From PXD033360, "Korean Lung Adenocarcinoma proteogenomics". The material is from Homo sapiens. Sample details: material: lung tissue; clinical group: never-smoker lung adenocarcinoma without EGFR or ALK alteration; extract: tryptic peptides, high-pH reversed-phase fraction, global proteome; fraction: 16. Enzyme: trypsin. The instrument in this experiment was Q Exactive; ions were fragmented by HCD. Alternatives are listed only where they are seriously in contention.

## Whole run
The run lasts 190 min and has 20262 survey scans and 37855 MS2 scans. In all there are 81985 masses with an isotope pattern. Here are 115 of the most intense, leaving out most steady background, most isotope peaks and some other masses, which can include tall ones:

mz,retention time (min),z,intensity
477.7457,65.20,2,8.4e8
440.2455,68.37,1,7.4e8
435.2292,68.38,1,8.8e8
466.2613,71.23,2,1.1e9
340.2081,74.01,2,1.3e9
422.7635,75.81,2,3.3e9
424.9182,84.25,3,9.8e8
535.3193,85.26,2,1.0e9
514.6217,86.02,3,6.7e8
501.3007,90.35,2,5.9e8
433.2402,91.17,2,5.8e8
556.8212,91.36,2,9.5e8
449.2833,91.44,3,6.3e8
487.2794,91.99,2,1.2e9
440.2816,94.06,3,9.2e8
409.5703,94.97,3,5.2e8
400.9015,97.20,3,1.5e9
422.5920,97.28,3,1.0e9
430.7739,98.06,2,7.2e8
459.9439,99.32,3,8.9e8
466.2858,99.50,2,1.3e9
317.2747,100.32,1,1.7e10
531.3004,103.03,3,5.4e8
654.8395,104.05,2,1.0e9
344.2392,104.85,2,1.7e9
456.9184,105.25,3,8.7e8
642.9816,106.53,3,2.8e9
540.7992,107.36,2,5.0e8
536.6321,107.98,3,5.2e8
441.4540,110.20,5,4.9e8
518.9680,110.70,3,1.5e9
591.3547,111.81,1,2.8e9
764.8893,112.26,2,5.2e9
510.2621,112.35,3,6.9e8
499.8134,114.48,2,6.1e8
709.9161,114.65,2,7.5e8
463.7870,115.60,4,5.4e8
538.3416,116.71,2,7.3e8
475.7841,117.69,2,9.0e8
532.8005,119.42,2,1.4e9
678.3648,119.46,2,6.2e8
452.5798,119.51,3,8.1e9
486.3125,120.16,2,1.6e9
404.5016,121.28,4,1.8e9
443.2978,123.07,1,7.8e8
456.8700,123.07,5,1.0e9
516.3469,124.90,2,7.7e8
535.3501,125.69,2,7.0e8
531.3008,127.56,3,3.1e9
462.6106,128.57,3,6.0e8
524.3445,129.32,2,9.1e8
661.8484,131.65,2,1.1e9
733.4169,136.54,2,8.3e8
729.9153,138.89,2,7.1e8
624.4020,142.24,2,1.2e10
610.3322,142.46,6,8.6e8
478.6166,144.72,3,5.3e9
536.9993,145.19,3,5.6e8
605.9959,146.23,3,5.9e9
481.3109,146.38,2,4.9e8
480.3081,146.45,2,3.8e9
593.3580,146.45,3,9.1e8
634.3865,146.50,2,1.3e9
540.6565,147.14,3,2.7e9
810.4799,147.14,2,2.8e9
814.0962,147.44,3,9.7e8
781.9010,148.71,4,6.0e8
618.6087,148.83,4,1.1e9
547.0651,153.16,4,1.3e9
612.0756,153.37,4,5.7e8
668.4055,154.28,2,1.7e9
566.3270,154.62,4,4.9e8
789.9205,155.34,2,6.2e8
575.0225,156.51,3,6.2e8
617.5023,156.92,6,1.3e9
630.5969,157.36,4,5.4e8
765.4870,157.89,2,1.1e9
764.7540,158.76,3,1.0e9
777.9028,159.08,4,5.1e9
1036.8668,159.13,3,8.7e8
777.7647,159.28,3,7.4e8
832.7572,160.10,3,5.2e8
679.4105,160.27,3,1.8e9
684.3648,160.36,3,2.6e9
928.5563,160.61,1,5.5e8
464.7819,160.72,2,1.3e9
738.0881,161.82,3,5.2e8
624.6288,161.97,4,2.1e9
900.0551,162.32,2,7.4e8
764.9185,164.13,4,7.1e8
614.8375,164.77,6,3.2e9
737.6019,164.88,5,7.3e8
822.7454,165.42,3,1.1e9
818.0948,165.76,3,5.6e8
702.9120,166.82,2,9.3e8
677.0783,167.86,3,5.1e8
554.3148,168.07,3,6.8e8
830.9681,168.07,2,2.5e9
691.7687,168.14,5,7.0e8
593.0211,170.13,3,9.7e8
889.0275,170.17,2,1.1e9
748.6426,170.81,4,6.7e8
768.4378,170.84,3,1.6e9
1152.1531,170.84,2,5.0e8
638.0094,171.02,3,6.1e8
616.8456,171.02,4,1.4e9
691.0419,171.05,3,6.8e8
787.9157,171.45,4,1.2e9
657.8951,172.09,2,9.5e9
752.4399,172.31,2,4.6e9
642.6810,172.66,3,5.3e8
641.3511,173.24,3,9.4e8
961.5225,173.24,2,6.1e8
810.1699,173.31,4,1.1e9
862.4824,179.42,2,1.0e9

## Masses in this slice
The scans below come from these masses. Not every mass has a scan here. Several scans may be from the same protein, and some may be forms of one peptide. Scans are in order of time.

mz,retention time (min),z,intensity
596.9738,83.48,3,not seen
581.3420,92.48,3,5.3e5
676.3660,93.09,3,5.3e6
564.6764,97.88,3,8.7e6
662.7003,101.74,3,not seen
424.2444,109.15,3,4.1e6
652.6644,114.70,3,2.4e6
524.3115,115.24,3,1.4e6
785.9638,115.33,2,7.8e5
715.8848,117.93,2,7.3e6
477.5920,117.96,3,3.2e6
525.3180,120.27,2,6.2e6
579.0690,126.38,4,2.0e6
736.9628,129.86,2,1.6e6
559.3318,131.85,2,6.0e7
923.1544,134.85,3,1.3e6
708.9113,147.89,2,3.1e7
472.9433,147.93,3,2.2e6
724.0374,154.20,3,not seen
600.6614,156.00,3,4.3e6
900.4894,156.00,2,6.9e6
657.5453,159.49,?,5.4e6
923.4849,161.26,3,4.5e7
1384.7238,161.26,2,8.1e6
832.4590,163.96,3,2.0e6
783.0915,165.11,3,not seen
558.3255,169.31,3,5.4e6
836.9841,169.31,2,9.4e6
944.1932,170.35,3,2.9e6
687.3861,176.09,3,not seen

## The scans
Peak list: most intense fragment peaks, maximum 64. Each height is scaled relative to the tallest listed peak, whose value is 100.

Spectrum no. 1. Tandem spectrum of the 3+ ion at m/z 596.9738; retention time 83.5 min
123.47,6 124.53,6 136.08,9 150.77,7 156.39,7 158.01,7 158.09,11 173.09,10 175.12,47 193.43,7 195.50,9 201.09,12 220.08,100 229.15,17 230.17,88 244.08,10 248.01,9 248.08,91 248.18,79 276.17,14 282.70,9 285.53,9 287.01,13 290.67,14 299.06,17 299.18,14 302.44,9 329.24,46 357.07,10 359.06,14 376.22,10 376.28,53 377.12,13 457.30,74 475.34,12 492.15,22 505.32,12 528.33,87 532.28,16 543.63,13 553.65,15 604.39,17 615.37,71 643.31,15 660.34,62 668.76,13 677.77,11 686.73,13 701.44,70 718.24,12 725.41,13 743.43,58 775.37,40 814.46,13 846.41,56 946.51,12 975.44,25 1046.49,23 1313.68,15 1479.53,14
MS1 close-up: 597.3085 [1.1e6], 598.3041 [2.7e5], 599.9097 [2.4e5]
Likeliest peptide: (+229.16)-VQASQAEADQQQTR, probability 0.99
Source protein: Ribosome-binding protein 1 (RRBP1, Q9P2E9)
Fragment matches:
175.12: y1 +R
276.17: y2 +T
532.28: y4 +QQ
660.34: y5 +Q
775.37: y6 +D
846.41: y7 +A
975.44: y8 +E
1046.49: y9 +A
329.24: b1 +(+229.16)-V
457.30: b2 +Q
528.33: b3 +A
615.37: b4 +S
743.43: b5 +Q
814.46: b6 +A
158.09: y1-NH3
643.31: y5-NH3
173.09: internal AE-CO
201.09: internal AE
230.17: whole tag

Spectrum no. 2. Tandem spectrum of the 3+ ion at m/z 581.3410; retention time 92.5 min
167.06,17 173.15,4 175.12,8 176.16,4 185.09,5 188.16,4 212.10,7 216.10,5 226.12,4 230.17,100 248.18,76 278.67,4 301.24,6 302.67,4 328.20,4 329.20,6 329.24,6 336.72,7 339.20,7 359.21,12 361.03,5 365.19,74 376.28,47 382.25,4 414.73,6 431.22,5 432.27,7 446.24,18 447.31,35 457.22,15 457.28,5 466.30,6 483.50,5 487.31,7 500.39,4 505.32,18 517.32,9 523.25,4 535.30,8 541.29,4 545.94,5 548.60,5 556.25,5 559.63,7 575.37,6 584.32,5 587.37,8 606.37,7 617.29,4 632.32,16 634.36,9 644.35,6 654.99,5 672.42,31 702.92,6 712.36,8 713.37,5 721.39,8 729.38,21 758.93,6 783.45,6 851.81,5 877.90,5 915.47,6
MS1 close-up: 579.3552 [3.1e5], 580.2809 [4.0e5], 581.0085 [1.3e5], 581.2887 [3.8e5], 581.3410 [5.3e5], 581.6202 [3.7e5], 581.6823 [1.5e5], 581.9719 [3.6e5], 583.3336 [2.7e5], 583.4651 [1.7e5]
Likeliest peptide: (+229.16)-RNNDVLQPQAK(+229.16) isolated at M+1, probability 0.99
Source protein: Rho GTPase-activating protein 9 (ARHGAP9, Q9BRR9)
Fragment matches:
376.28: y1 +K(+229.16)
447.31: y2 +A
575.37: y3 +Q
672.42: y4 +P
336.72: y4^2
729.38: b4
365.19: b4^2
414.73: b5^2 +V
535.30: b7^2 +LQ
328.20: y4-NH3^2
783.45: y5-NH3
712.36: b4-NH3
339.20: internal LQP
230.17: whole tag

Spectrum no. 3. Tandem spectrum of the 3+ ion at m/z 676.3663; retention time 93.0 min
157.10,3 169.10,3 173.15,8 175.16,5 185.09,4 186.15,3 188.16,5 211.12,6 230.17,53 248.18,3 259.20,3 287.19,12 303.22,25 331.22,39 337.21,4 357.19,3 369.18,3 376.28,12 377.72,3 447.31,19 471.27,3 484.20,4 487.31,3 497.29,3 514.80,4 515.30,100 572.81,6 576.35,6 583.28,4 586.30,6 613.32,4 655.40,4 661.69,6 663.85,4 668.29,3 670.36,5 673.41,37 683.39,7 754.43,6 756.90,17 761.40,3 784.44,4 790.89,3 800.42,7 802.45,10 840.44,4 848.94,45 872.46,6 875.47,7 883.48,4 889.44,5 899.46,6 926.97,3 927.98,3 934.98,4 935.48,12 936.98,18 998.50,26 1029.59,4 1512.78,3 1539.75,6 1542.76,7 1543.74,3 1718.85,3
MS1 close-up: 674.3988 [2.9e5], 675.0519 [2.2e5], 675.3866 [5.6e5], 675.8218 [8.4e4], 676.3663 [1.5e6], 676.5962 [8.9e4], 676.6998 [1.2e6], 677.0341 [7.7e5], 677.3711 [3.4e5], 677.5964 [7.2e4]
Likeliest peptide: (+229.16)-TPSPAAEDAREPEAK(+229.16), probability 0.99
Source protein: Symplekin (SYMPK, Q92797)
Fragment matches:
376.28: y1 +K(+229.16)
447.31: y2 +A
576.35: y3 +E
673.41: y4 +P
337.21: y4^2
802.45: y5 +E
1029.59: y7 +AR
572.81: y8^2 +D
1512.78: y12
756.90: y12^2
800.42: y13^2 +S
848.94: y14^2 +P
331.22: b1 +(+229.16)-T
515.30: b3 +PS
683.39: b5 +PA
754.43: b6 +A
883.48: b7 +E
998.50: b8 +D
613.32: b10^2 +AR
790.89: b13^2 +EPE
655.40: y4-H2O
784.44: y5-H2O
471.27: y6-NH3^2
663.85: y10-H2O^2
497.29: b3-H2O
303.22: a1
487.31: a3
670.36: p-H2O^3
157.10: internal PS-CO
169.10: internal PA
185.09: internal PS
357.19: internal ARE
369.18: internal PAAE
484.20: internal PAAED
230.17: whole tag

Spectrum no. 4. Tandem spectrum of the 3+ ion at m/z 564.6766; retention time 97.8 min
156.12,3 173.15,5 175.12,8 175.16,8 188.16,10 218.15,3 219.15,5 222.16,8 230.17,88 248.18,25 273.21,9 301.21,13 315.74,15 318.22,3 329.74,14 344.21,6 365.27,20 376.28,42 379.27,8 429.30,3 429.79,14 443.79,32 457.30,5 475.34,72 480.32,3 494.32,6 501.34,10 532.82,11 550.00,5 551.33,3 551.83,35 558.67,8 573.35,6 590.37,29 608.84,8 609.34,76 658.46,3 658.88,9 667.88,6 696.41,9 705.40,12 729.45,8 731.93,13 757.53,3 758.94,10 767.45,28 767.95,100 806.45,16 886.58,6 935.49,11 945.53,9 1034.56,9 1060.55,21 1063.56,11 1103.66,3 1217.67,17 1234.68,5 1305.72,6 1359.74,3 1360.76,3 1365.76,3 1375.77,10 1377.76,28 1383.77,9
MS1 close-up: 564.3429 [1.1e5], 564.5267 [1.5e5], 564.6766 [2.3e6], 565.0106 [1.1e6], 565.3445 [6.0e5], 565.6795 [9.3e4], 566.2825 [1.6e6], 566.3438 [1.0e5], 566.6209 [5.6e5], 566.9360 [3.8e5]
Likeliest peptide: (+229.16)-AK(+229.16)VETDDVK(+229.16), probability 0.99
Source protein: CD2-associated protein (CD2AP, Q9Y5K6)
Fragment matches:
376.28: y1 +K(+229.16)
475.34: y2 +V
590.37: y3 +D
705.40: y4 +D
806.45: y5 +T
935.49: y6 +E
1034.56: y7 +V
696.41: y8^2 +K(+229.16)
301.21: b1 +(+229.16)-A
658.46: b2 +K(+229.16)
329.74: b2^2
757.53: b3 +V
379.27: b3^2
886.58: b4 +E
443.79: b4^2
494.32: b5^2 +T
551.83: b6^2 +D
1217.67: b7 +D
609.34: b7^2
658.88: b8^2 +V
573.35: y3-NH3
273.21: a1
558.67: p-H2O^3
230.17: whole tag

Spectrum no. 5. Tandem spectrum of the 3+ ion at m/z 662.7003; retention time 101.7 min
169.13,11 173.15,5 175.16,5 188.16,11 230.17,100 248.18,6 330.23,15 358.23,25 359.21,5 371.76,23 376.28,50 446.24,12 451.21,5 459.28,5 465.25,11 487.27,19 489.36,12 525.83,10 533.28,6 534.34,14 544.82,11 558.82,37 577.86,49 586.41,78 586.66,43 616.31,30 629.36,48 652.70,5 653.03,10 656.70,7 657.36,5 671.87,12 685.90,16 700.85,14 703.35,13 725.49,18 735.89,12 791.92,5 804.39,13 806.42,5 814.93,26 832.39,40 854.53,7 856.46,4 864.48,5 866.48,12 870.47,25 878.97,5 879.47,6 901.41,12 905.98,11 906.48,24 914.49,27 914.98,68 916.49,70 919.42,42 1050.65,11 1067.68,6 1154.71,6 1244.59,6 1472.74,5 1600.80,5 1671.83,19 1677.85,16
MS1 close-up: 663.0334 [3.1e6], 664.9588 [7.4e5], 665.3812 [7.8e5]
Likeliest peptide: (+229.16)-QEESESPVERPLK(+229.16), probability 0.99
Source protein: SRSF protein kinase 1 (SRPK1, Q96SB4)
Fragment matches:
376.28: y1 +K(+229.16)
489.36: y2 +L
586.41: y3 +P
371.76: y4^2 +R
1067.68: y7 +PVE
534.34: y7^2
1154.71: y8 +S
577.86: y8^2
685.90: y10^2 +SE
358.23: b1 +(+229.16)-Q
487.27: b2 +E
616.31: b3 +E
703.35: b4 +S
832.39: b5 +E
919.42: b6 +S
1244.59: b9 +PVE
700.85: b10^2 +R
725.49: y4-NH3
854.53: y5-NH3
1050.65: y7-NH3
525.83: y7-NH3^2
806.42: y12-NH3^2
901.41: b6-H2O
330.23: a1
459.28: a2
804.39: a5
656.70: p-H2O^3
230.17: whole tag

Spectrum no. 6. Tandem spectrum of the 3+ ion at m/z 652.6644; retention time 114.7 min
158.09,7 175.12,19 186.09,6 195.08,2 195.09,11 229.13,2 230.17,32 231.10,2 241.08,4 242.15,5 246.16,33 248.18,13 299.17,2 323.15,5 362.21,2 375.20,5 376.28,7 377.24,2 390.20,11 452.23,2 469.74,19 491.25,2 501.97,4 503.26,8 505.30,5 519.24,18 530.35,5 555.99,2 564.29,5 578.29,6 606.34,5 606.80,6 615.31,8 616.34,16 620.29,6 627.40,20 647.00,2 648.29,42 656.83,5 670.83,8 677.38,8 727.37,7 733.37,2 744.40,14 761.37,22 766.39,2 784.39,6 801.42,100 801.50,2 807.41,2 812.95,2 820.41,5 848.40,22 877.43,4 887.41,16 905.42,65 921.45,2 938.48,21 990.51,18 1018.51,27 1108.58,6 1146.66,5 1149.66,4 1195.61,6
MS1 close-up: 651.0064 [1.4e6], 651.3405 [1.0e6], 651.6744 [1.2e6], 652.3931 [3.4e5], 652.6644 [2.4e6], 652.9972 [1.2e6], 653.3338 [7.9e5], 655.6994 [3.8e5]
Likeliest peptide: (+229.16)-C(+57.02)EELSGLHGQLQEAR, probability 0.99
Source protein: Ribosome-binding protein 1 (RRBP1, Q9P2E9)
Fragment matches:
175.12: y1 +R
246.16: y2 +A
375.20: y3 +E
503.26: y4 +Q
616.34: y5 +L
744.40: y6 +Q
801.42: y7 +G
938.48: y8 +H
469.74: y8^2
1108.58: y10 +GL
1195.61: y11 +S
390.20: b1 +(+229.16)-C(+57.02)
519.24: b2 +E
648.29: b3 +E
761.37: b4 +L
848.40: b5 +S
905.42: b6 +G
1018.51: b7 +L
578.29: b8^2 +H
606.80: b9^2 +G
670.83: b10^2 +Q
727.37: b11^2 +L
158.09: y1-NH3
229.13: y2-NH3
784.39: y7-NH3
921.45: y8-NH3
887.41: b6-H2O
362.21: a1
491.25: a2
620.29: a3
733.37: a4
820.41: a5
877.43: a6
990.51: a7
186.09: internal GQ
195.09: internal HG
242.15: internal QL
299.17: internal GQL
323.15: internal HGQ
230.17: whole tag

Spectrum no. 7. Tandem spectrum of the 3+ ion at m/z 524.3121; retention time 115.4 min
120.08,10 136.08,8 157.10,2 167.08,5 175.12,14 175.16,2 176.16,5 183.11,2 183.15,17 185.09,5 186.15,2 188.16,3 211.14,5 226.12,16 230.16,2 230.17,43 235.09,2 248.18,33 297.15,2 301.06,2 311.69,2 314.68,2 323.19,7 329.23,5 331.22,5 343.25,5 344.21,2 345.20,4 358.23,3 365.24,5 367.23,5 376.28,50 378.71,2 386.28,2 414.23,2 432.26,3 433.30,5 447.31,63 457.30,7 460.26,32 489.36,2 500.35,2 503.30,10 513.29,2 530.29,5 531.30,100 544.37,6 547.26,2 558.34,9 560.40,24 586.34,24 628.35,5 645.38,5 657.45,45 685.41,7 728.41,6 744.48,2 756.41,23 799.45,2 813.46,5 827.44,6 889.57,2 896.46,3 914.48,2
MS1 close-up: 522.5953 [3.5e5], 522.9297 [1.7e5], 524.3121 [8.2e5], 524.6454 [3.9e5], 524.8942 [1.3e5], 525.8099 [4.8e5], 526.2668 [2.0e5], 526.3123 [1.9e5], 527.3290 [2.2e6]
Likeliest peptide: (+229.16)-TEAPQASPLAK(+229.16), probability 0.99
Source protein: MICAL-like protein 2 (MICALL2, Q8IY33)
Fragment matches:
376.28: y1 +K(+229.16)
447.31: y2 +A
560.40: y3 +L
657.45: y4 +P
329.23: y4^2
744.48: y5 +S
331.22: b1 +(+229.16)-T
460.26: b2 +E
531.30: b3 +A
628.35: b4 +P
756.41: b5 +Q
827.44: b6 +A
914.48: b7 +S
513.29: b3-H2O
896.46: b7-H2O
432.26: a2
503.30: a3
728.41: a5
799.45: a6
157.10: internal SP-CO
167.08: internal SP-H2O
183.15: internal PL-CO
185.09: internal SP
211.14: internal PL
226.12: internal PQ
297.15: internal APQ
230.17: whole tag

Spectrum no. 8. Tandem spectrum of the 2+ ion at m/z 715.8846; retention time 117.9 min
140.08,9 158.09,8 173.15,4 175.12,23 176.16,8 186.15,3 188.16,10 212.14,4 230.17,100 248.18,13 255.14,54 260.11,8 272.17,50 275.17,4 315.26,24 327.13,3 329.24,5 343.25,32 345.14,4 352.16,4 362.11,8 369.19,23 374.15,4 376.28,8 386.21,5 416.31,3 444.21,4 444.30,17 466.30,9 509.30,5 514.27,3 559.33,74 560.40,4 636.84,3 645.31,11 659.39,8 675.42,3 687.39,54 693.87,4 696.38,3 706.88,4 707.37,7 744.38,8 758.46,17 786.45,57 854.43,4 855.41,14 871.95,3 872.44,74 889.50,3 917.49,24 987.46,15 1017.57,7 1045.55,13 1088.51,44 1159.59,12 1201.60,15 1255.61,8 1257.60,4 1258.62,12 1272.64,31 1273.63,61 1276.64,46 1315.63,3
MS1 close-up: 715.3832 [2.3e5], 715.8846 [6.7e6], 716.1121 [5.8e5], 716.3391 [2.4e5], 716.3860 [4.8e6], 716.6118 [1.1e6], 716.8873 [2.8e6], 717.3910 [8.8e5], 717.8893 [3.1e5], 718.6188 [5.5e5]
Likeliest peptide: (+229.16)-LTDQVMQNPR, probability 0.99
Source protein: Nucleosome assembly protein 1-like 4 (NAP1L4, Q99733)
Fragment matches:
175.12: y1 +R
272.17: y2 +P
386.21: y3 +N
514.27: y4 +Q
645.31: y5 +M
744.38: y6 +V
872.44: y7 +Q
987.46: y8 +D
1088.51: y9 +T
343.25: b1 +(+229.16)-L
444.30: b2 +T
559.33: b3 +D
687.39: b4 +Q
786.45: b5 +V
917.49: b6 +M
1045.55: b7 +Q
1159.59: b8 +N
158.09: y1-NH3
255.14: y2-NH3
369.19: y3-NH3
855.41: y7-NH3
315.26: a1
416.31: a2
659.39: a4
758.46: a5
889.50: a6
706.88: p-H2O^2
707.37: p-NH3^2
260.11: internal MQ
327.13: internal TDQ-H2O
345.14: internal TDQ
374.15: internal MQN
444.21: internal TDQV
230.17: whole tag

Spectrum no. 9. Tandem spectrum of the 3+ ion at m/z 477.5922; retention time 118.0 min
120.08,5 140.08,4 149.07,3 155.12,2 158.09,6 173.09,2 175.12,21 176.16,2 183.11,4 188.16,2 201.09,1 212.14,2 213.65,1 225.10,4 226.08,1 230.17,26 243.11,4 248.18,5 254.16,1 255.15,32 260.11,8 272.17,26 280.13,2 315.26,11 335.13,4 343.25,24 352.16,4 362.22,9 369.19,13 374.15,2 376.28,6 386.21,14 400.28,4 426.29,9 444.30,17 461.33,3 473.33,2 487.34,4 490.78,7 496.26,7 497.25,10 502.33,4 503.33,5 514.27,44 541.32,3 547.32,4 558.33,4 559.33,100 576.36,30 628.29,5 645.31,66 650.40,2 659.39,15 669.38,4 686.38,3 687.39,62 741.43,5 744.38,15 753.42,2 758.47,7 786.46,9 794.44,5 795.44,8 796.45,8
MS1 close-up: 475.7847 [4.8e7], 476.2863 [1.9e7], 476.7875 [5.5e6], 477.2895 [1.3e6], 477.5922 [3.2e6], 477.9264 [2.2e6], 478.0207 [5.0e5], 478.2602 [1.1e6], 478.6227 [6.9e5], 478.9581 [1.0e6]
The same neutral mass as scan 8, at another charge and at about the same time. Recurring here: scan 8's b4, b5, y1, y2, y3, y4, y5 and y6.
Likeliest peptide: (+229.16)-LTDQVMQNPR, probability 0.99
Source protein: Nucleosome assembly protein 1-like 4 (NAP1L4, Q99733)
Fragment matches:
175.12: y1 +R
272.17: y2 +P
386.21: y3 +N
514.27: y4 +Q
645.31: y5 +M
744.38: y6 +V
343.25: b1 +(+229.16)-L
444.30: b2 +T
559.33: b3 +D
687.39: b4 +Q
786.46: b5 +V
158.09: y1-NH3
254.16: y2-H2O
255.15: y2-NH3
369.19: y3-NH3
496.26: y4-H2O
497.25: y4-NH3
628.29: y5-NH3
426.29: b2-H2O
541.32: b3-H2O
669.38: b4-H2O
315.26: a1
659.39: a4
758.47: a5
243.11: internal QN
260.11: internal MQ
374.15: internal MQN
230.17: whole tag

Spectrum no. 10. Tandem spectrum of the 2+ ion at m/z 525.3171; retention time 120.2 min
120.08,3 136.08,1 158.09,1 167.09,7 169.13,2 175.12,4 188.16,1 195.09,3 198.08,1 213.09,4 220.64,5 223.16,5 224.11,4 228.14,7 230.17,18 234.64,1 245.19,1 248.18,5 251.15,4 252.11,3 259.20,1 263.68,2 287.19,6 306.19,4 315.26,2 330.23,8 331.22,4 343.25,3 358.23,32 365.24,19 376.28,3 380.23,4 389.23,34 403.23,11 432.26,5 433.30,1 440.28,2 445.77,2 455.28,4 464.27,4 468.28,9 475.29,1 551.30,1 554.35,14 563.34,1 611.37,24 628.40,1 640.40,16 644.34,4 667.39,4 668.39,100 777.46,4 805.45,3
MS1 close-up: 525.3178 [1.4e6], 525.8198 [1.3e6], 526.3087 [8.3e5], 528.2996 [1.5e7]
Likeliest peptide: (+229.16)-GAPVGGHIL, probability 0.99
Source protein: Unconventional myosin-Ic (MYO1C, O00159)
Fragment matches:
245.19: y2 +IL
287.19: b1 +(+229.16)-G
358.23: b2 +A
455.28: b3 +P
554.35: b4 +V
611.37: b5 +G
668.39: b6 +G
805.45: b7 +H
403.23: b7^2
259.20: a1
330.23: a2
640.40: a6
777.46: a7
167.09: internal GH-CO
195.09: internal GH
223.16: internal HI-CO
251.15: internal HI
252.11: internal GGH
230.17: whole tag

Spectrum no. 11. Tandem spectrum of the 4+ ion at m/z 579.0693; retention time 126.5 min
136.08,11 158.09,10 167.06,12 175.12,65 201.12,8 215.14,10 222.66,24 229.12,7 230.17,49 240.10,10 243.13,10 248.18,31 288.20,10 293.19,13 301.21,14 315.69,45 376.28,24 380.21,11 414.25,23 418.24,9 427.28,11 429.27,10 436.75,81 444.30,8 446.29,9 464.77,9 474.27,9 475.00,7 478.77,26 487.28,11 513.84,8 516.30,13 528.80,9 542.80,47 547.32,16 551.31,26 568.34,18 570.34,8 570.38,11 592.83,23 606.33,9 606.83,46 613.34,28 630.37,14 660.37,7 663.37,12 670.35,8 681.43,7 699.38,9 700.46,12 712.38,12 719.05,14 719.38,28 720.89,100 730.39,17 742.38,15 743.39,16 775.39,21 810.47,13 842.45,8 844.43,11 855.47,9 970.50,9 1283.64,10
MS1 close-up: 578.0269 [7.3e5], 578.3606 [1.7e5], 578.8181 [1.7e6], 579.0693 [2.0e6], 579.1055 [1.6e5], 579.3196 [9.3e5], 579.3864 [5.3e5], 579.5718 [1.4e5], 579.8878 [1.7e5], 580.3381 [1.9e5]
Likeliest peptide: (+229.16)-AQRLEEQQLDIEGELRR isolated at M+1, probability 0.99
Source protein: MICAL-like protein 2 (MICALL2, Q8IY33)
Fragment matches:
175.12: y1 +R
444.30: y3 +LR
222.66: y3^2
630.37: y5 +GE
315.69: y5^2
380.21: y6^2 +E
436.75: y7^2 +I
743.39: y12^2
301.21: b1 +(+229.16)-A
429.27: b2 +Q
293.19: b3^2 +R
414.25: b5^2 +LE
478.77: b6^2 +E
542.80: b7^2 +Q
606.83: b8^2 +Q
663.37: b9^2 +L
720.89: b10^2 +D
158.09: y1-NH3
427.28: y3-NH3
613.34: y5-NH3
742.38: y6-NH3
855.47: y7-NH3
970.50: y8-NH3
606.33: y10-NH3^2
670.35: y11-NH3^2
568.34: b3-NH3
681.43: b4-NH3
810.47: b5-NH3
712.38: b10-NH3^2
201.12: internal LD-CO
215.14: internal LE-CO
229.12: internal LD
243.13: internal LE
230.17: whole tag

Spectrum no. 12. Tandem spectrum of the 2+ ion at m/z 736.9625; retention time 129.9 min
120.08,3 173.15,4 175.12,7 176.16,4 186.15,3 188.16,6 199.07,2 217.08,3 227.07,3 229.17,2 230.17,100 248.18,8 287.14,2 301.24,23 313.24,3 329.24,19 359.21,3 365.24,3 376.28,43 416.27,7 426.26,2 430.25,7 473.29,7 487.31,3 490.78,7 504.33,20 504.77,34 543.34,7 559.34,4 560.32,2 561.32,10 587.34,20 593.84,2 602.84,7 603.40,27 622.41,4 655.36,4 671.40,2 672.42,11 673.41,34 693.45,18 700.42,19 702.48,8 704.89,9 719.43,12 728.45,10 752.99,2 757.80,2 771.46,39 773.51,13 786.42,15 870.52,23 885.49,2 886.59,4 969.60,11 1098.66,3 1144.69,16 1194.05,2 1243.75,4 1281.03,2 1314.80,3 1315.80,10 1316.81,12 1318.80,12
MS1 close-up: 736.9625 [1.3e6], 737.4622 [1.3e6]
Likeliest peptide: (+229.16)-VSGNLAVVQK(+229.16), probability 0.99
Source protein: Rho GTPase-activating protein 9 (ARHGAP9, Q9BRR9)
Fragment matches:
376.28: y1 +K(+229.16)
504.33: y2 +Q
603.40: y3 +V
702.48: y4 +V
773.51: y5 +A
886.59: y6 +L
1144.69: y9 +SGN
329.24: b1 +(+229.16)-V
416.27: b2 +S
473.29: b3 +G
587.34: b4 +N
700.42: b5 +L
771.46: b6 +A
870.52: b7 +V
969.60: b8 +V
487.31: y2-NH3
301.24: a1
559.34: a4
672.42: a5
728.45: p-NH3^2
230.17: whole tag

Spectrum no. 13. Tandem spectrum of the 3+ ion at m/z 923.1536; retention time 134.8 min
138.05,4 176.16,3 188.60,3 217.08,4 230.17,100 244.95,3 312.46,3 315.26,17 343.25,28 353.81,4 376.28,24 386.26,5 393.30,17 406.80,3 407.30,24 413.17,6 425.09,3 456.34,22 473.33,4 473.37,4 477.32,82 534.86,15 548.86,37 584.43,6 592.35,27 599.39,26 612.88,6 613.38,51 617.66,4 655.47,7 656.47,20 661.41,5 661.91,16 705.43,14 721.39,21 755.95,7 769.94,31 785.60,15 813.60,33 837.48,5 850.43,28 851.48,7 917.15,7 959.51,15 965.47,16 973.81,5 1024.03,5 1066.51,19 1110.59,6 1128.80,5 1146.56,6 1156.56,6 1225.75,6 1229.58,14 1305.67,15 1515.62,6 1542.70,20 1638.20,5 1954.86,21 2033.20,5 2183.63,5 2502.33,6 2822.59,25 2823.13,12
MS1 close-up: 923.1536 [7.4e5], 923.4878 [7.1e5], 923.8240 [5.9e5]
Likeliest peptide: (+229.16)-LLK(+229.16)PGEEPSEYTDEEDTK(+229.16), probability 0.99
Source protein: Membrane-associated progesterone receptor component 2 (PGRMC2, O15173)
Fragment matches:
376.28: y1 +K(+229.16)
477.32: y2 +T
592.35: y3 +D
721.39: y4 +E
850.43: y5 +E
965.47: y6 +D
1066.51: y7 +T
1229.58: y8 +Y
1542.70: y11 +PSE
1954.86: y15
1156.56: y16^2 +K(+229.16)
343.25: b1 +(+229.16)-L
456.34: b2 +L
813.60: b3 +K(+229.16)
407.30: b3^2
548.86: b6^2 +PGE
1225.75: b7 +E
613.38: b7^2
661.91: b8^2 +P
705.43: b9^2 +S
769.94: b10^2 +E
851.48: b11^2 +Y
959.51: b13^2 +TD
1024.03: b14^2 +E
315.26: a1
785.60: a3
917.15: p-H2O^3
217.08: internal SE
413.17: internal PGEE
230.17: whole tag

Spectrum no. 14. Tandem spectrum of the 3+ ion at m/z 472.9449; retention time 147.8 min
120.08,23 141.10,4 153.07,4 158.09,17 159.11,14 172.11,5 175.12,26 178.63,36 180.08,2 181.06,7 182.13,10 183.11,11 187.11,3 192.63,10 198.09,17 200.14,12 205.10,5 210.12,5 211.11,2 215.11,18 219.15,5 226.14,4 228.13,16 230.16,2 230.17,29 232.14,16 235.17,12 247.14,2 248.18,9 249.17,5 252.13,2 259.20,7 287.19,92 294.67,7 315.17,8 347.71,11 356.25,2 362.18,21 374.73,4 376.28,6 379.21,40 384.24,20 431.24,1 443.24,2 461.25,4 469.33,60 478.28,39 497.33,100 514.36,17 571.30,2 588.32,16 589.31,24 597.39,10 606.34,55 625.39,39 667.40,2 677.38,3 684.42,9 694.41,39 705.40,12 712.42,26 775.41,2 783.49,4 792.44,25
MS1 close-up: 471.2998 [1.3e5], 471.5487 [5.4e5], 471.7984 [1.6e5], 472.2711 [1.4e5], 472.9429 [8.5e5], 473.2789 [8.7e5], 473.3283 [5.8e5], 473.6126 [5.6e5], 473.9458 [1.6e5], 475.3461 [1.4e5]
Likeliest peptide: (+229.16)-GPLQSVQVFGR, probability 0.99
Source protein: Small ribosomal subunit protein uS9 (RPS16, P62249)
Fragment matches:
175.12: y1 +R
232.14: y2 +G
379.21: y3 +F
478.28: y4 +V
606.34: y5 +Q
705.40: y6 +V
792.44: y7 +S
287.19: b1 +(+229.16)-G
384.24: b2 +P
497.33: b3 +L
625.39: b4 +Q
712.42: b5 +S
158.09: y1-NH3
215.11: y2-NH3
362.18: y3-NH3
461.25: y4-NH3
589.31: y5-NH3
775.41: y7-NH3
694.41: b5-H2O
259.20: a1
356.25: a2
469.33: a3
597.39: a4
684.42: a5
159.11: internal SV-CO
187.11: internal SV
200.14: internal VQ-CO
205.10: internal FG
219.15: internal VF-CO
228.13: internal VQ
247.14: internal VF
315.17: internal QSV
120.08: imm(F)
230.17: whole tag

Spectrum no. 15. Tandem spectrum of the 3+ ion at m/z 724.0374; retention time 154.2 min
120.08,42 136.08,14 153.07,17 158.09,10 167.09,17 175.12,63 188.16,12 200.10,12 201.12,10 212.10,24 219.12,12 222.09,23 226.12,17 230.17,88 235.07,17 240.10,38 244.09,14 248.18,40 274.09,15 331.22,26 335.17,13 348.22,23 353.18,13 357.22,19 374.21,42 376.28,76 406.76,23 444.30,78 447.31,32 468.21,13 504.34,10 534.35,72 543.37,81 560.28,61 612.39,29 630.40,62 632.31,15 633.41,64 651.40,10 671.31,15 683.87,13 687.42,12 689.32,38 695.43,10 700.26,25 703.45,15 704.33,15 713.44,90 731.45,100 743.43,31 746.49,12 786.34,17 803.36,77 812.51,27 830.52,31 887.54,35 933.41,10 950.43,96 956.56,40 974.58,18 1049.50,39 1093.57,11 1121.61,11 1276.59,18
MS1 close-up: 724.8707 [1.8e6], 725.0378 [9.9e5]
Likeliest peptide: (+229.16)-TLVSTVGSM(+15.99)VFNEGEAQR, probability 0.99
Source protein: Ribosome-binding protein 1 (RRBP1, Q9P2E9)
Fragment matches:
175.12: y1 +R
374.21: y3 +AQ
560.28: y5 +GE
689.32: y6 +E
803.36: y7 +N
950.43: y8 +F
1049.50: y9 +V
331.22: b1 +(+229.16)-T
444.30: b2 +L
543.37: b3 +V
630.40: b4 +S
731.45: b5 +T
830.52: b6 +V
887.54: b7 +G
974.58: b8 +S
1121.61: b9 +M(+15.99)
158.09: y1-NH3
671.31: y6-H2O
786.34: y7-NH3
933.41: y8-NH3
1276.59: y12-CH4SO
612.39: b4-H2O
713.44: b5-H2O
812.51: b6-H2O
956.56: b8-H2O
703.45: a5
200.10: internal AQ
201.12: internal TV
235.07: internal SM(+15.99)
244.09: internal NE
120.08: imm(F)
230.17: whole tag

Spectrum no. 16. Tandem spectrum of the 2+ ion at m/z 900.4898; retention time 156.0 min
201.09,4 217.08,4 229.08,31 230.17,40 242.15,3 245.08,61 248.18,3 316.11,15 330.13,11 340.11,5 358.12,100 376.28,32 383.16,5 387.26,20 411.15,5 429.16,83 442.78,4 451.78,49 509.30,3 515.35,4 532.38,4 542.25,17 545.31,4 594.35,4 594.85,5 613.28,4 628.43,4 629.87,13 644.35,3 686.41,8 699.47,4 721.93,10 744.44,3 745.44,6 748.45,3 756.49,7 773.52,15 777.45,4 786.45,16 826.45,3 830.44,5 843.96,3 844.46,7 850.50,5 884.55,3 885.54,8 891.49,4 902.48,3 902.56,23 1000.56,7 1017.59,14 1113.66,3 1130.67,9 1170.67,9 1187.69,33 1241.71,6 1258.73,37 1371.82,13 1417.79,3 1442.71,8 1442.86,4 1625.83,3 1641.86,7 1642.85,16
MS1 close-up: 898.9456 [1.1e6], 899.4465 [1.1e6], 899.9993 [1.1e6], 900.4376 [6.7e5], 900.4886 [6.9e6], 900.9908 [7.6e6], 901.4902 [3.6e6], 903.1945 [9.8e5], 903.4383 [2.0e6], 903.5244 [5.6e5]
Likeliest peptide: (+42.01)-ADEALAGLDEGALRK(+229.16), probability 0.99
Source protein: Smoothelin (SMTN, P53814)
Fragment matches:
376.28: y1 +K(+229.16)
532.38: y2 +R
773.52: y5 +GAL
902.56: y6 +E
1017.59: y7 +D
509.30: y7^2
1130.67: y8 +L
1187.69: y9 +G
594.35: y9^2
1258.73: y10 +A
629.87: y10^2
1371.82: y11 +L
686.41: y11^2
1442.86: y12 +A
721.93: y12^2
786.45: y13^2 +E
843.96: y14^2 +D
229.08: b2 +(+42.01)-AD
358.12: b3 +E
429.16: b4 +A
542.25: b5 +L
613.28: b6 +A
515.35: y2-NH3
628.43: y3-NH3
699.47: y4-NH3
756.49: y5-NH3
884.55: y6-H2O
885.54: y6-NH3
1000.56: y7-NH3
1170.67: y9-NH3
1241.71: y10-NH3
777.45: y13-H2O^2
340.11: b3-H2O
411.15: b4-H2O
201.09: a2
330.13: a3
891.49: p-H2O^2
217.08: internal DE-CO
242.15: internal LAG
245.08: internal DE
316.11: internal DEA
230.17: whole tag
594.85: y9^2 iso1

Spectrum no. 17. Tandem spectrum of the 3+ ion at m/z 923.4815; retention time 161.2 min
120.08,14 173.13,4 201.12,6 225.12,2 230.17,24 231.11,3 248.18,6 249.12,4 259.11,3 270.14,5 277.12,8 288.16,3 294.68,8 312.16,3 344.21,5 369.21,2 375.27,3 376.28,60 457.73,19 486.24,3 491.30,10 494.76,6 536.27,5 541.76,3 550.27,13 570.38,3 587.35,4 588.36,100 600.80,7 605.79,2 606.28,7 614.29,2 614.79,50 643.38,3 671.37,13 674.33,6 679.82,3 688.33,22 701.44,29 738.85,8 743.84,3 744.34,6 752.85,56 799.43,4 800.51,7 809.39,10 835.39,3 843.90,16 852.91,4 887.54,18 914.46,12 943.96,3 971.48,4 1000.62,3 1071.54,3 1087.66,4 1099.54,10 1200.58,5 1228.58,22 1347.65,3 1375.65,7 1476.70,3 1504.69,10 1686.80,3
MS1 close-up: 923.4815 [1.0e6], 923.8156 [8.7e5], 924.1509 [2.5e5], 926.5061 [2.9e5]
Likeliest peptide: (+229.16)-NM(+15.99)PFQDGQEFELSISVLPDK(+229.16), probability 0.90
Source protein: Galectin-10 (CLC, Q05315)
Fragment matches:
376.28: y1 +K(+229.16)
491.30: y2 +D
588.36: y3 +P
294.68: y3^2
701.44: y4 +L
800.51: y5 +V
887.54: y6 +S
1000.62: y7 +I
1087.66: y8 +S
344.21: b1 +(+229.16)-N
671.37: b4-CH4SO
799.43: b5-CH4SO
914.46: b6-CH4SO
971.48: b7-CH4SO
1099.54: b8-CH4SO
1228.58: b9-CH4SO
1375.65: b10-CH4SO
1504.69: b11-CH4SO
270.14: internal SIS-H2O
288.16: internal SIS
120.08: imm(F)
230.17: whole tag

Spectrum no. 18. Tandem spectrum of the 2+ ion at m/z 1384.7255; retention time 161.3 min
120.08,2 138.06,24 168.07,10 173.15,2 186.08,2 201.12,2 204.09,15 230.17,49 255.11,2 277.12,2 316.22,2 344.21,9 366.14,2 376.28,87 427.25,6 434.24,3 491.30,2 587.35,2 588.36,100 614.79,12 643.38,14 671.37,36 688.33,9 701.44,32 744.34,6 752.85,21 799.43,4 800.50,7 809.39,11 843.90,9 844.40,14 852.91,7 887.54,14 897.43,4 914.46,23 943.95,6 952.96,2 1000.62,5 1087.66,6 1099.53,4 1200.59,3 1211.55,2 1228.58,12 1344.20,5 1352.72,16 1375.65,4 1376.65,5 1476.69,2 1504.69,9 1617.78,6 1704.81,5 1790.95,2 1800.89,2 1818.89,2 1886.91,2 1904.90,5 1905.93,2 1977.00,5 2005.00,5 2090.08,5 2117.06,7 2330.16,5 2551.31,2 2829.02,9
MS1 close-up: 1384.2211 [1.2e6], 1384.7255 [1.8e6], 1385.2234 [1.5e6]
Same neutral mass as scan 17, in a different charge state and at about the same time. Shared peaks include that scan's y1, y2, y3, y4, y5, y6, y7 and y8.
Likeliest peptide: (+229.16)-NM(+15.99)PFQDGQEFELSISVLPDK(+229.16), probability 0.90
Source protein: Galectin-10 (CLC, Q05315)
Fragment matches:
376.28: y1 +K(+229.16)
491.30: y2 +D
588.36: y3 +P
701.44: y4 +L
800.50: y5 +V
887.54: y6 +S
1000.62: y7 +I
1087.66: y8 +S
344.21: b1 +(+229.16)-N
427.25: b2-CH4SO
671.37: b4-CH4SO
799.43: b5-CH4SO
914.46: b6-CH4SO
1099.53: b8-CH4SO
1228.58: b9-CH4SO
1375.65: b10-CH4SO
1504.69: b11-CH4SO
1617.78: b12-CH4SO
1704.81: b13-CH4SO
316.22: a1
1352.72: p-CH4SO^2
120.08: imm(F)
230.17: whole tag
1376.65: b10-CH4SO iso1

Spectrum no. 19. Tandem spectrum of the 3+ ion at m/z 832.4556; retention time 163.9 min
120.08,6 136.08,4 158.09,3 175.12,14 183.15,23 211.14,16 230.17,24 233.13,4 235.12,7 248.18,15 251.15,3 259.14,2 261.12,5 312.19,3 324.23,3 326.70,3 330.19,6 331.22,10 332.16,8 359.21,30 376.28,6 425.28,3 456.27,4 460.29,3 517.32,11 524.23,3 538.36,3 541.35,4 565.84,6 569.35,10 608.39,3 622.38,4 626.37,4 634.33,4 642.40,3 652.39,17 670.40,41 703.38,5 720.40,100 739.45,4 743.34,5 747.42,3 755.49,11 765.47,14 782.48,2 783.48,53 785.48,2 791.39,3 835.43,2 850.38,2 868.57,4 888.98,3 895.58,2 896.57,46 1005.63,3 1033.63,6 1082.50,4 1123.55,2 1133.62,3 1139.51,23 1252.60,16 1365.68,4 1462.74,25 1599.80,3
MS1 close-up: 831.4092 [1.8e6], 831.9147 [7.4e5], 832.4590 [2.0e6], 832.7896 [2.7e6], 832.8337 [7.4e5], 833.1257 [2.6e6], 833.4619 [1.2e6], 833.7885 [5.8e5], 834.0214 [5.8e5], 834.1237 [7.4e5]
Likeliest peptide: (+229.16)-EPLTIIHPLLGC(+57.02)SDPYALTR, probability 0.99
Source protein: DNA repair endonuclease XPF (ERCC4, Q92889)
Fragment matches:
175.12: y1 +R
460.29: y4 +ALT
720.40: y6 +PY
835.43: y7 +D
1082.50: y9 +C(+57.02)S
1139.51: y10 +G
1252.60: y11 +L
1365.68: y12 +L
1462.74: y13 +P
1599.80: y14 +H
359.21: b1 +(+229.16)-E
456.27: b2 +P
569.35: b3 +L
670.40: b4 +T
783.48: b5 +I
896.57: b6 +I
1033.63: b7 +H
517.32: b7^2
565.84: b8^2 +P
622.38: b9^2 +L
158.09: y1-NH3
259.14: y2-NH3
703.38: y6-NH3
791.39: y14-H2O^2
652.39: b4-H2O
765.47: b5-H2O
331.22: a1
541.35: a3
642.40: a4
755.49: a5
868.57: a6
1005.63: a7
183.15: internal PL-CO
211.14: internal PL
233.13: internal PY-CO
235.12: internal HP
251.15: internal IH
261.12: internal PY
312.19: internal PLT
324.23: internal PLL
332.16: internal PYA
425.28: internal PLTI
538.36: internal PLTII
136.08: imm(Y)
230.17: whole tag

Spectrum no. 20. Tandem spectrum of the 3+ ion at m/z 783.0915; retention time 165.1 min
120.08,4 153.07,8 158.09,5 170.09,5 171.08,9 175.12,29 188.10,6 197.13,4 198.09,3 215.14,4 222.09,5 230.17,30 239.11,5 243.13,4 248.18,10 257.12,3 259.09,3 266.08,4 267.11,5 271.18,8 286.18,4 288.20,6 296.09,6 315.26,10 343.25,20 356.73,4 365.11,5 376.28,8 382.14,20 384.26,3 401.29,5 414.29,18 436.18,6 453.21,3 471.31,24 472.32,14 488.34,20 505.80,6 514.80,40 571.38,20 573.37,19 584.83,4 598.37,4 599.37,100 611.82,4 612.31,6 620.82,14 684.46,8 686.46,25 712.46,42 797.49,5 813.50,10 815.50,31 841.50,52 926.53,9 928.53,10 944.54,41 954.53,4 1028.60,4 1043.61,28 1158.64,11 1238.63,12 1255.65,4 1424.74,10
Likeliest peptide: (+229.16)-LAGQLESM(+15.99)NDVEELTALLR, probability 0.90
Source protein: Smoothelin (SMTN, P53814)
Fragment matches:
175.12: y1 +R
288.20: y2 +L
401.29: y3 +L
472.32: y4 +A
573.37: y5 +T
686.46: y6 +L
815.50: y7 +E
944.54: y8 +E
1043.61: y9 +V
1158.64: y10 +D
343.25: b1 +(+229.16)-L
414.29: b2 +A
471.31: b3 +G
599.37: b4 +Q
712.46: b5 +L
841.50: b6 +E
928.53: b7 +S
158.09: y1-NH3
271.18: y2-NH3
384.26: y3-NH3
797.49: y7-H2O
926.53: y8-H2O
1255.65: y11-NH3
315.26: a1
571.38: a4
684.46: a5
813.50: a6
197.13: internal LT-H2O
215.14: internal LT
243.13: internal LE
257.12: internal AGQ
259.09: internal EE
286.18: internal LTA
230.17: whole tag

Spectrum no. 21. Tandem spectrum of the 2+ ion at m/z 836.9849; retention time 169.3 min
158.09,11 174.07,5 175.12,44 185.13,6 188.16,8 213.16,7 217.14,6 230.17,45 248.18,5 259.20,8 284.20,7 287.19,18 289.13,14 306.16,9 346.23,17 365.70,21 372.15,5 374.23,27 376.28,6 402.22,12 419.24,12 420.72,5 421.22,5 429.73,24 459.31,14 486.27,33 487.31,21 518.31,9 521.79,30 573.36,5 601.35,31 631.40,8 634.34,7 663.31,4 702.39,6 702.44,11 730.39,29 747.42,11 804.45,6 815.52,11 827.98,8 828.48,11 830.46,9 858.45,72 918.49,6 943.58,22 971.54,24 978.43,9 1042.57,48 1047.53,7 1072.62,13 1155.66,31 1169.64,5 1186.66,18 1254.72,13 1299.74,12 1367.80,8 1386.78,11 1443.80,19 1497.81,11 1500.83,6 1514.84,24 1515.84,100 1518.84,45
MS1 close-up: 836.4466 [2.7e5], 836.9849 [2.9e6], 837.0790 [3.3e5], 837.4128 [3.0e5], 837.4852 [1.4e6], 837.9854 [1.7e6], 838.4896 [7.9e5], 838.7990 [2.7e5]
Likeliest peptide: (+229.16)-GSLNEQIALVLMR, probability 0.99
Source protein: Acyl-CoA-binding domain-containing protein 5 (ACBD5, Q5T8D3)
Fragment matches:
175.12: y1 +R
306.16: y2 +M
419.24: y3 +L
518.31: y4 +V
631.40: y5 +L
702.44: y6 +A
815.52: y7 +I
943.58: y8 +Q
1072.62: y9 +E
1186.66: y10 +N
1299.74: y11 +L
1386.78: y12 +S
287.19: b1 +(+229.16)-G
374.23: b2 +S
487.31: b3 +L
601.35: b4 +N
730.39: b5 +E
858.45: b6 +Q
971.54: b7 +I
1042.57: b8 +A
1155.66: b9 +L
1254.72: b10 +V
1367.80: b11 +L
158.09: y1-NH3
289.13: y2-NH3
402.22: y3-NH3
1169.64: y10-NH3
259.20: a1
346.23: a2
459.31: a3
573.36: a4
830.46: a6
827.98: p-H2O^2
828.48: p-NH3^2
185.13: internal IA
213.16: internal LV
284.20: internal ALV
372.15: internal NEQ
230.17: whole tag

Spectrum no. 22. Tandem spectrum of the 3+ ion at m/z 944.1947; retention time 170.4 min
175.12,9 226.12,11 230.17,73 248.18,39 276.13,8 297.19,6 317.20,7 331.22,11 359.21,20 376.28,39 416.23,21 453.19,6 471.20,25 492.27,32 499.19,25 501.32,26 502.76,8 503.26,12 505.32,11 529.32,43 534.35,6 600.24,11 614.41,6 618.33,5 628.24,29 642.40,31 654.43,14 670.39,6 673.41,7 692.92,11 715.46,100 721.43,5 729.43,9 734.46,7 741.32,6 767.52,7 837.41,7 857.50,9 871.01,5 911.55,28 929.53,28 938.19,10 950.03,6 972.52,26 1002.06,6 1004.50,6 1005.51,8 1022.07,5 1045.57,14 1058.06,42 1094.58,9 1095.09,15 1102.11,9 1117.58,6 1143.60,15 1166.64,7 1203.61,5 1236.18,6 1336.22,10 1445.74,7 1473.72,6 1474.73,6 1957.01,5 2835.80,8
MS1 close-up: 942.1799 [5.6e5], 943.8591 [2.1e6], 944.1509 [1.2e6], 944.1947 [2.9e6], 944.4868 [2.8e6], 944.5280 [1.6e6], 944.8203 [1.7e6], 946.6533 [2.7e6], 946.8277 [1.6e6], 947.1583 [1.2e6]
Likeliest peptide: (+229.16)-EGLISQDGSSLEALLRTDPLEK(+229.16) isolated at M+1, probability 0.99
Source protein: Zinc finger protein ubi-d4 (DPF2, Q92785)
Fragment matches:
376.28: y1 +K(+229.16)
505.32: y2 +E
715.46: y4 +PL
692.92: y10^2
929.53: y15^2
1094.58: y18^2 +SQD
1236.18: y21^2 +GLI
359.21: b1 +(+229.16)-E
416.23: b2 +G
529.32: b3 +L
642.40: b4 +I
729.43: b5 +S
857.50: b6 +Q
972.52: b7 +D
1203.61: b10 +GSS
1445.74: b12 +LE
950.03: b16^2
1058.06: b18^2 +TD
331.22: a1
501.32: a3
614.41: a4
938.19: p-NH3^3
230.17: whole tag
1095.09: y18^2 iso1

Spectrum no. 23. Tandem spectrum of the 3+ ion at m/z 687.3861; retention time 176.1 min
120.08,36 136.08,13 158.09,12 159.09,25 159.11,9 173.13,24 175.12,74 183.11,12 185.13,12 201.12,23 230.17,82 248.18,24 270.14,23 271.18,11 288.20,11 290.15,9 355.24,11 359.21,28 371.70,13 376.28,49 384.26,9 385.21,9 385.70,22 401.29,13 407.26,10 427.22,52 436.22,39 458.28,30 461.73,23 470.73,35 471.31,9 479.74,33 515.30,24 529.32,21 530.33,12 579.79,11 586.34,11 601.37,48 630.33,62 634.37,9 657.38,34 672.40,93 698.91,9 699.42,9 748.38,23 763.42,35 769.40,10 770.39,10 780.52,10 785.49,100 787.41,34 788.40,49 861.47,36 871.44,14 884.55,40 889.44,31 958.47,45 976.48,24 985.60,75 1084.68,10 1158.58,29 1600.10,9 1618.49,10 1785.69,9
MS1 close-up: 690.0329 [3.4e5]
Likeliest peptide: (+229.16)-EVGDGTTSVTVLAAELLR, probability 0.99
Source protein: T-complex protein 1 subunit beta (CCT2, P78371)
Fragment matches:
175.12: y1 +R
288.20: y2 +L
401.29: y3 +L
530.33: y4 +E
601.37: y5 +A
672.40: y6 +A
785.49: y7 +L
884.55: y8 +V
985.60: y9 +T
1084.68: y10 +V
359.21: b1 +(+229.16)-E
458.28: b2 +V
515.30: b3 +G
630.33: b4 +D
788.40: b6 +GT
889.44: b7 +T
976.48: b8 +S
158.09: y1-NH3
271.18: y2-NH3
384.26: y3-NH3
770.39: b6-H2O
871.44: b7-H2O
958.47: b8-H2O
1158.58: b10-H2O
173.13: internal VT-CO
183.11: internal VT-H2O
185.13: internal LA
201.12: internal VT
385.21: internal LAAE
230.17: whole tag

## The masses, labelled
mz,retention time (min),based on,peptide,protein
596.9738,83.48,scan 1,(+229.16)-VQASQAEADQQQTR,RRBP1
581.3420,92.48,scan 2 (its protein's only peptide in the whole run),(+229.16)-RNNDVLQPQAK(+229.16) isolated at M+1,ARHGAP9 (rests on one peptide)
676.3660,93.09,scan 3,(+229.16)-TPSPAAEDAREPEAK(+229.16),SYMPK
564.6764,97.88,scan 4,(+229.16)-AK(+229.16)VETDDVK(+229.16),CD2AP
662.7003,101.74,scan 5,(+229.16)-QEESESPVERPLK(+229.16),SRPK1
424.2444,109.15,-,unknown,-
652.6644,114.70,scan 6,(+229.16)-C(+57.02)EELSGLHGQLQEAR,RRBP1
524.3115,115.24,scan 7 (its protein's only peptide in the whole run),(+229.16)-TEAPQASPLAK(+229.16),MICALL2 (rests on one peptide)
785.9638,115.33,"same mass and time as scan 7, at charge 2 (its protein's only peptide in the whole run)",(+229.16)-TEAPQASPLAK(+229.16),MICALL2 (rests on one peptide)
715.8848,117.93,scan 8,(+229.16)-LTDQVMQNPR,NAP1L4
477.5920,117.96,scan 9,(+229.16)-LTDQVMQNPR,NAP1L4
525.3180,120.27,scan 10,(+229.16)-GAPVGGHIL,MYO1C
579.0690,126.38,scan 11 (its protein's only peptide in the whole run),(+229.16)-AQRLEEQQLDIEGELRR isolated at M+1,MICALL2 (rests on one peptide)
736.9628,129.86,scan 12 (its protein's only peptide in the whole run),(+229.16)-VSGNLAVVQK(+229.16),ARHGAP9 (rests on one peptide)
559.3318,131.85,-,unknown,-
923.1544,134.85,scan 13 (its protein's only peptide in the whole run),(+229.16)-LLK(+229.16)PGEEPSEYTDEEDTK(+229.16),PGRMC2 (rests on one peptide)
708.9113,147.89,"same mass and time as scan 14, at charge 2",(+229.16)-GPLQSVQVFGR,RPS16
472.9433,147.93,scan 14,(+229.16)-GPLQSVQVFGR,RPS16
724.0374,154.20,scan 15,(+229.16)-TLVSTVGSM(+15.99)VFNEGEAQR,RRBP1
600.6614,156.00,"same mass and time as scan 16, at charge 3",(+42.01)-ADEALAGLDEGALRK(+229.16),SMTN
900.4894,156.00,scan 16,(+42.01)-ADEALAGLDEGALRK(+229.16),SMTN
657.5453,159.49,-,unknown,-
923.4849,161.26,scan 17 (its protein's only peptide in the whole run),(+229.16)-NM(+15.99)PFQDGQEFELSISVLPDK(+229.16),CLC (rests on one peptide)
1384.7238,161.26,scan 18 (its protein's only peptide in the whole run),(+229.16)-NM(+15.99)PFQDGQEFELSISVLPDK(+229.16),CLC (rests on one peptide)
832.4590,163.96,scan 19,(+229.16)-EPLTIIHPLLGC(+57.02)SDPYALTR,ERCC4
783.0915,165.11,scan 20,(+229.16)-LAGQLESM(+15.99)NDVEELTALLR,SMTN
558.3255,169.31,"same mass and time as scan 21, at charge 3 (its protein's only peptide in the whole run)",(+229.16)-GSLNEQIALVLMR,ACBD5 (rests on one peptide)
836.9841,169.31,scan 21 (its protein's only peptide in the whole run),(+229.16)-GSLNEQIALVLMR,ACBD5 (rests on one peptide)
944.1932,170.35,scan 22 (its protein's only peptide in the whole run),(+229.16)-EGLISQDGSSLEALLRTDPLEK(+229.16) isolated at M+1,DPF2 (rests on one peptide)
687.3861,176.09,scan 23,(+229.16)-EVGDGTTSVTVLAAELLR,CCT2

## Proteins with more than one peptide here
- Scans 1, 6 and 15: 3 peptides of Ribosome-binding protein 1 (RRBP1, Q9P2E9). These scans cover residues 652-669, 933-947 and 975-988 of its 1410 residues.
- Scans 2 and 12: 2 peptides of Rho GTPase-activating protein 9 (ARHGAP9, Q9BRR9). These scans cover residues 265-275 and 579-588 of its 750 residues.
- Scans 7 and 11: 2 peptides of MICAL-like protein 2 (MICALL2, Q8IY33). These scans cover residues 488-498 and 804-820 of its 904 residues.
- Scans 16 and 20: 2 peptides of Smoothelin (SMTN, P53814). These scans cover residues 2-16 and 82-100 of its 917 residues.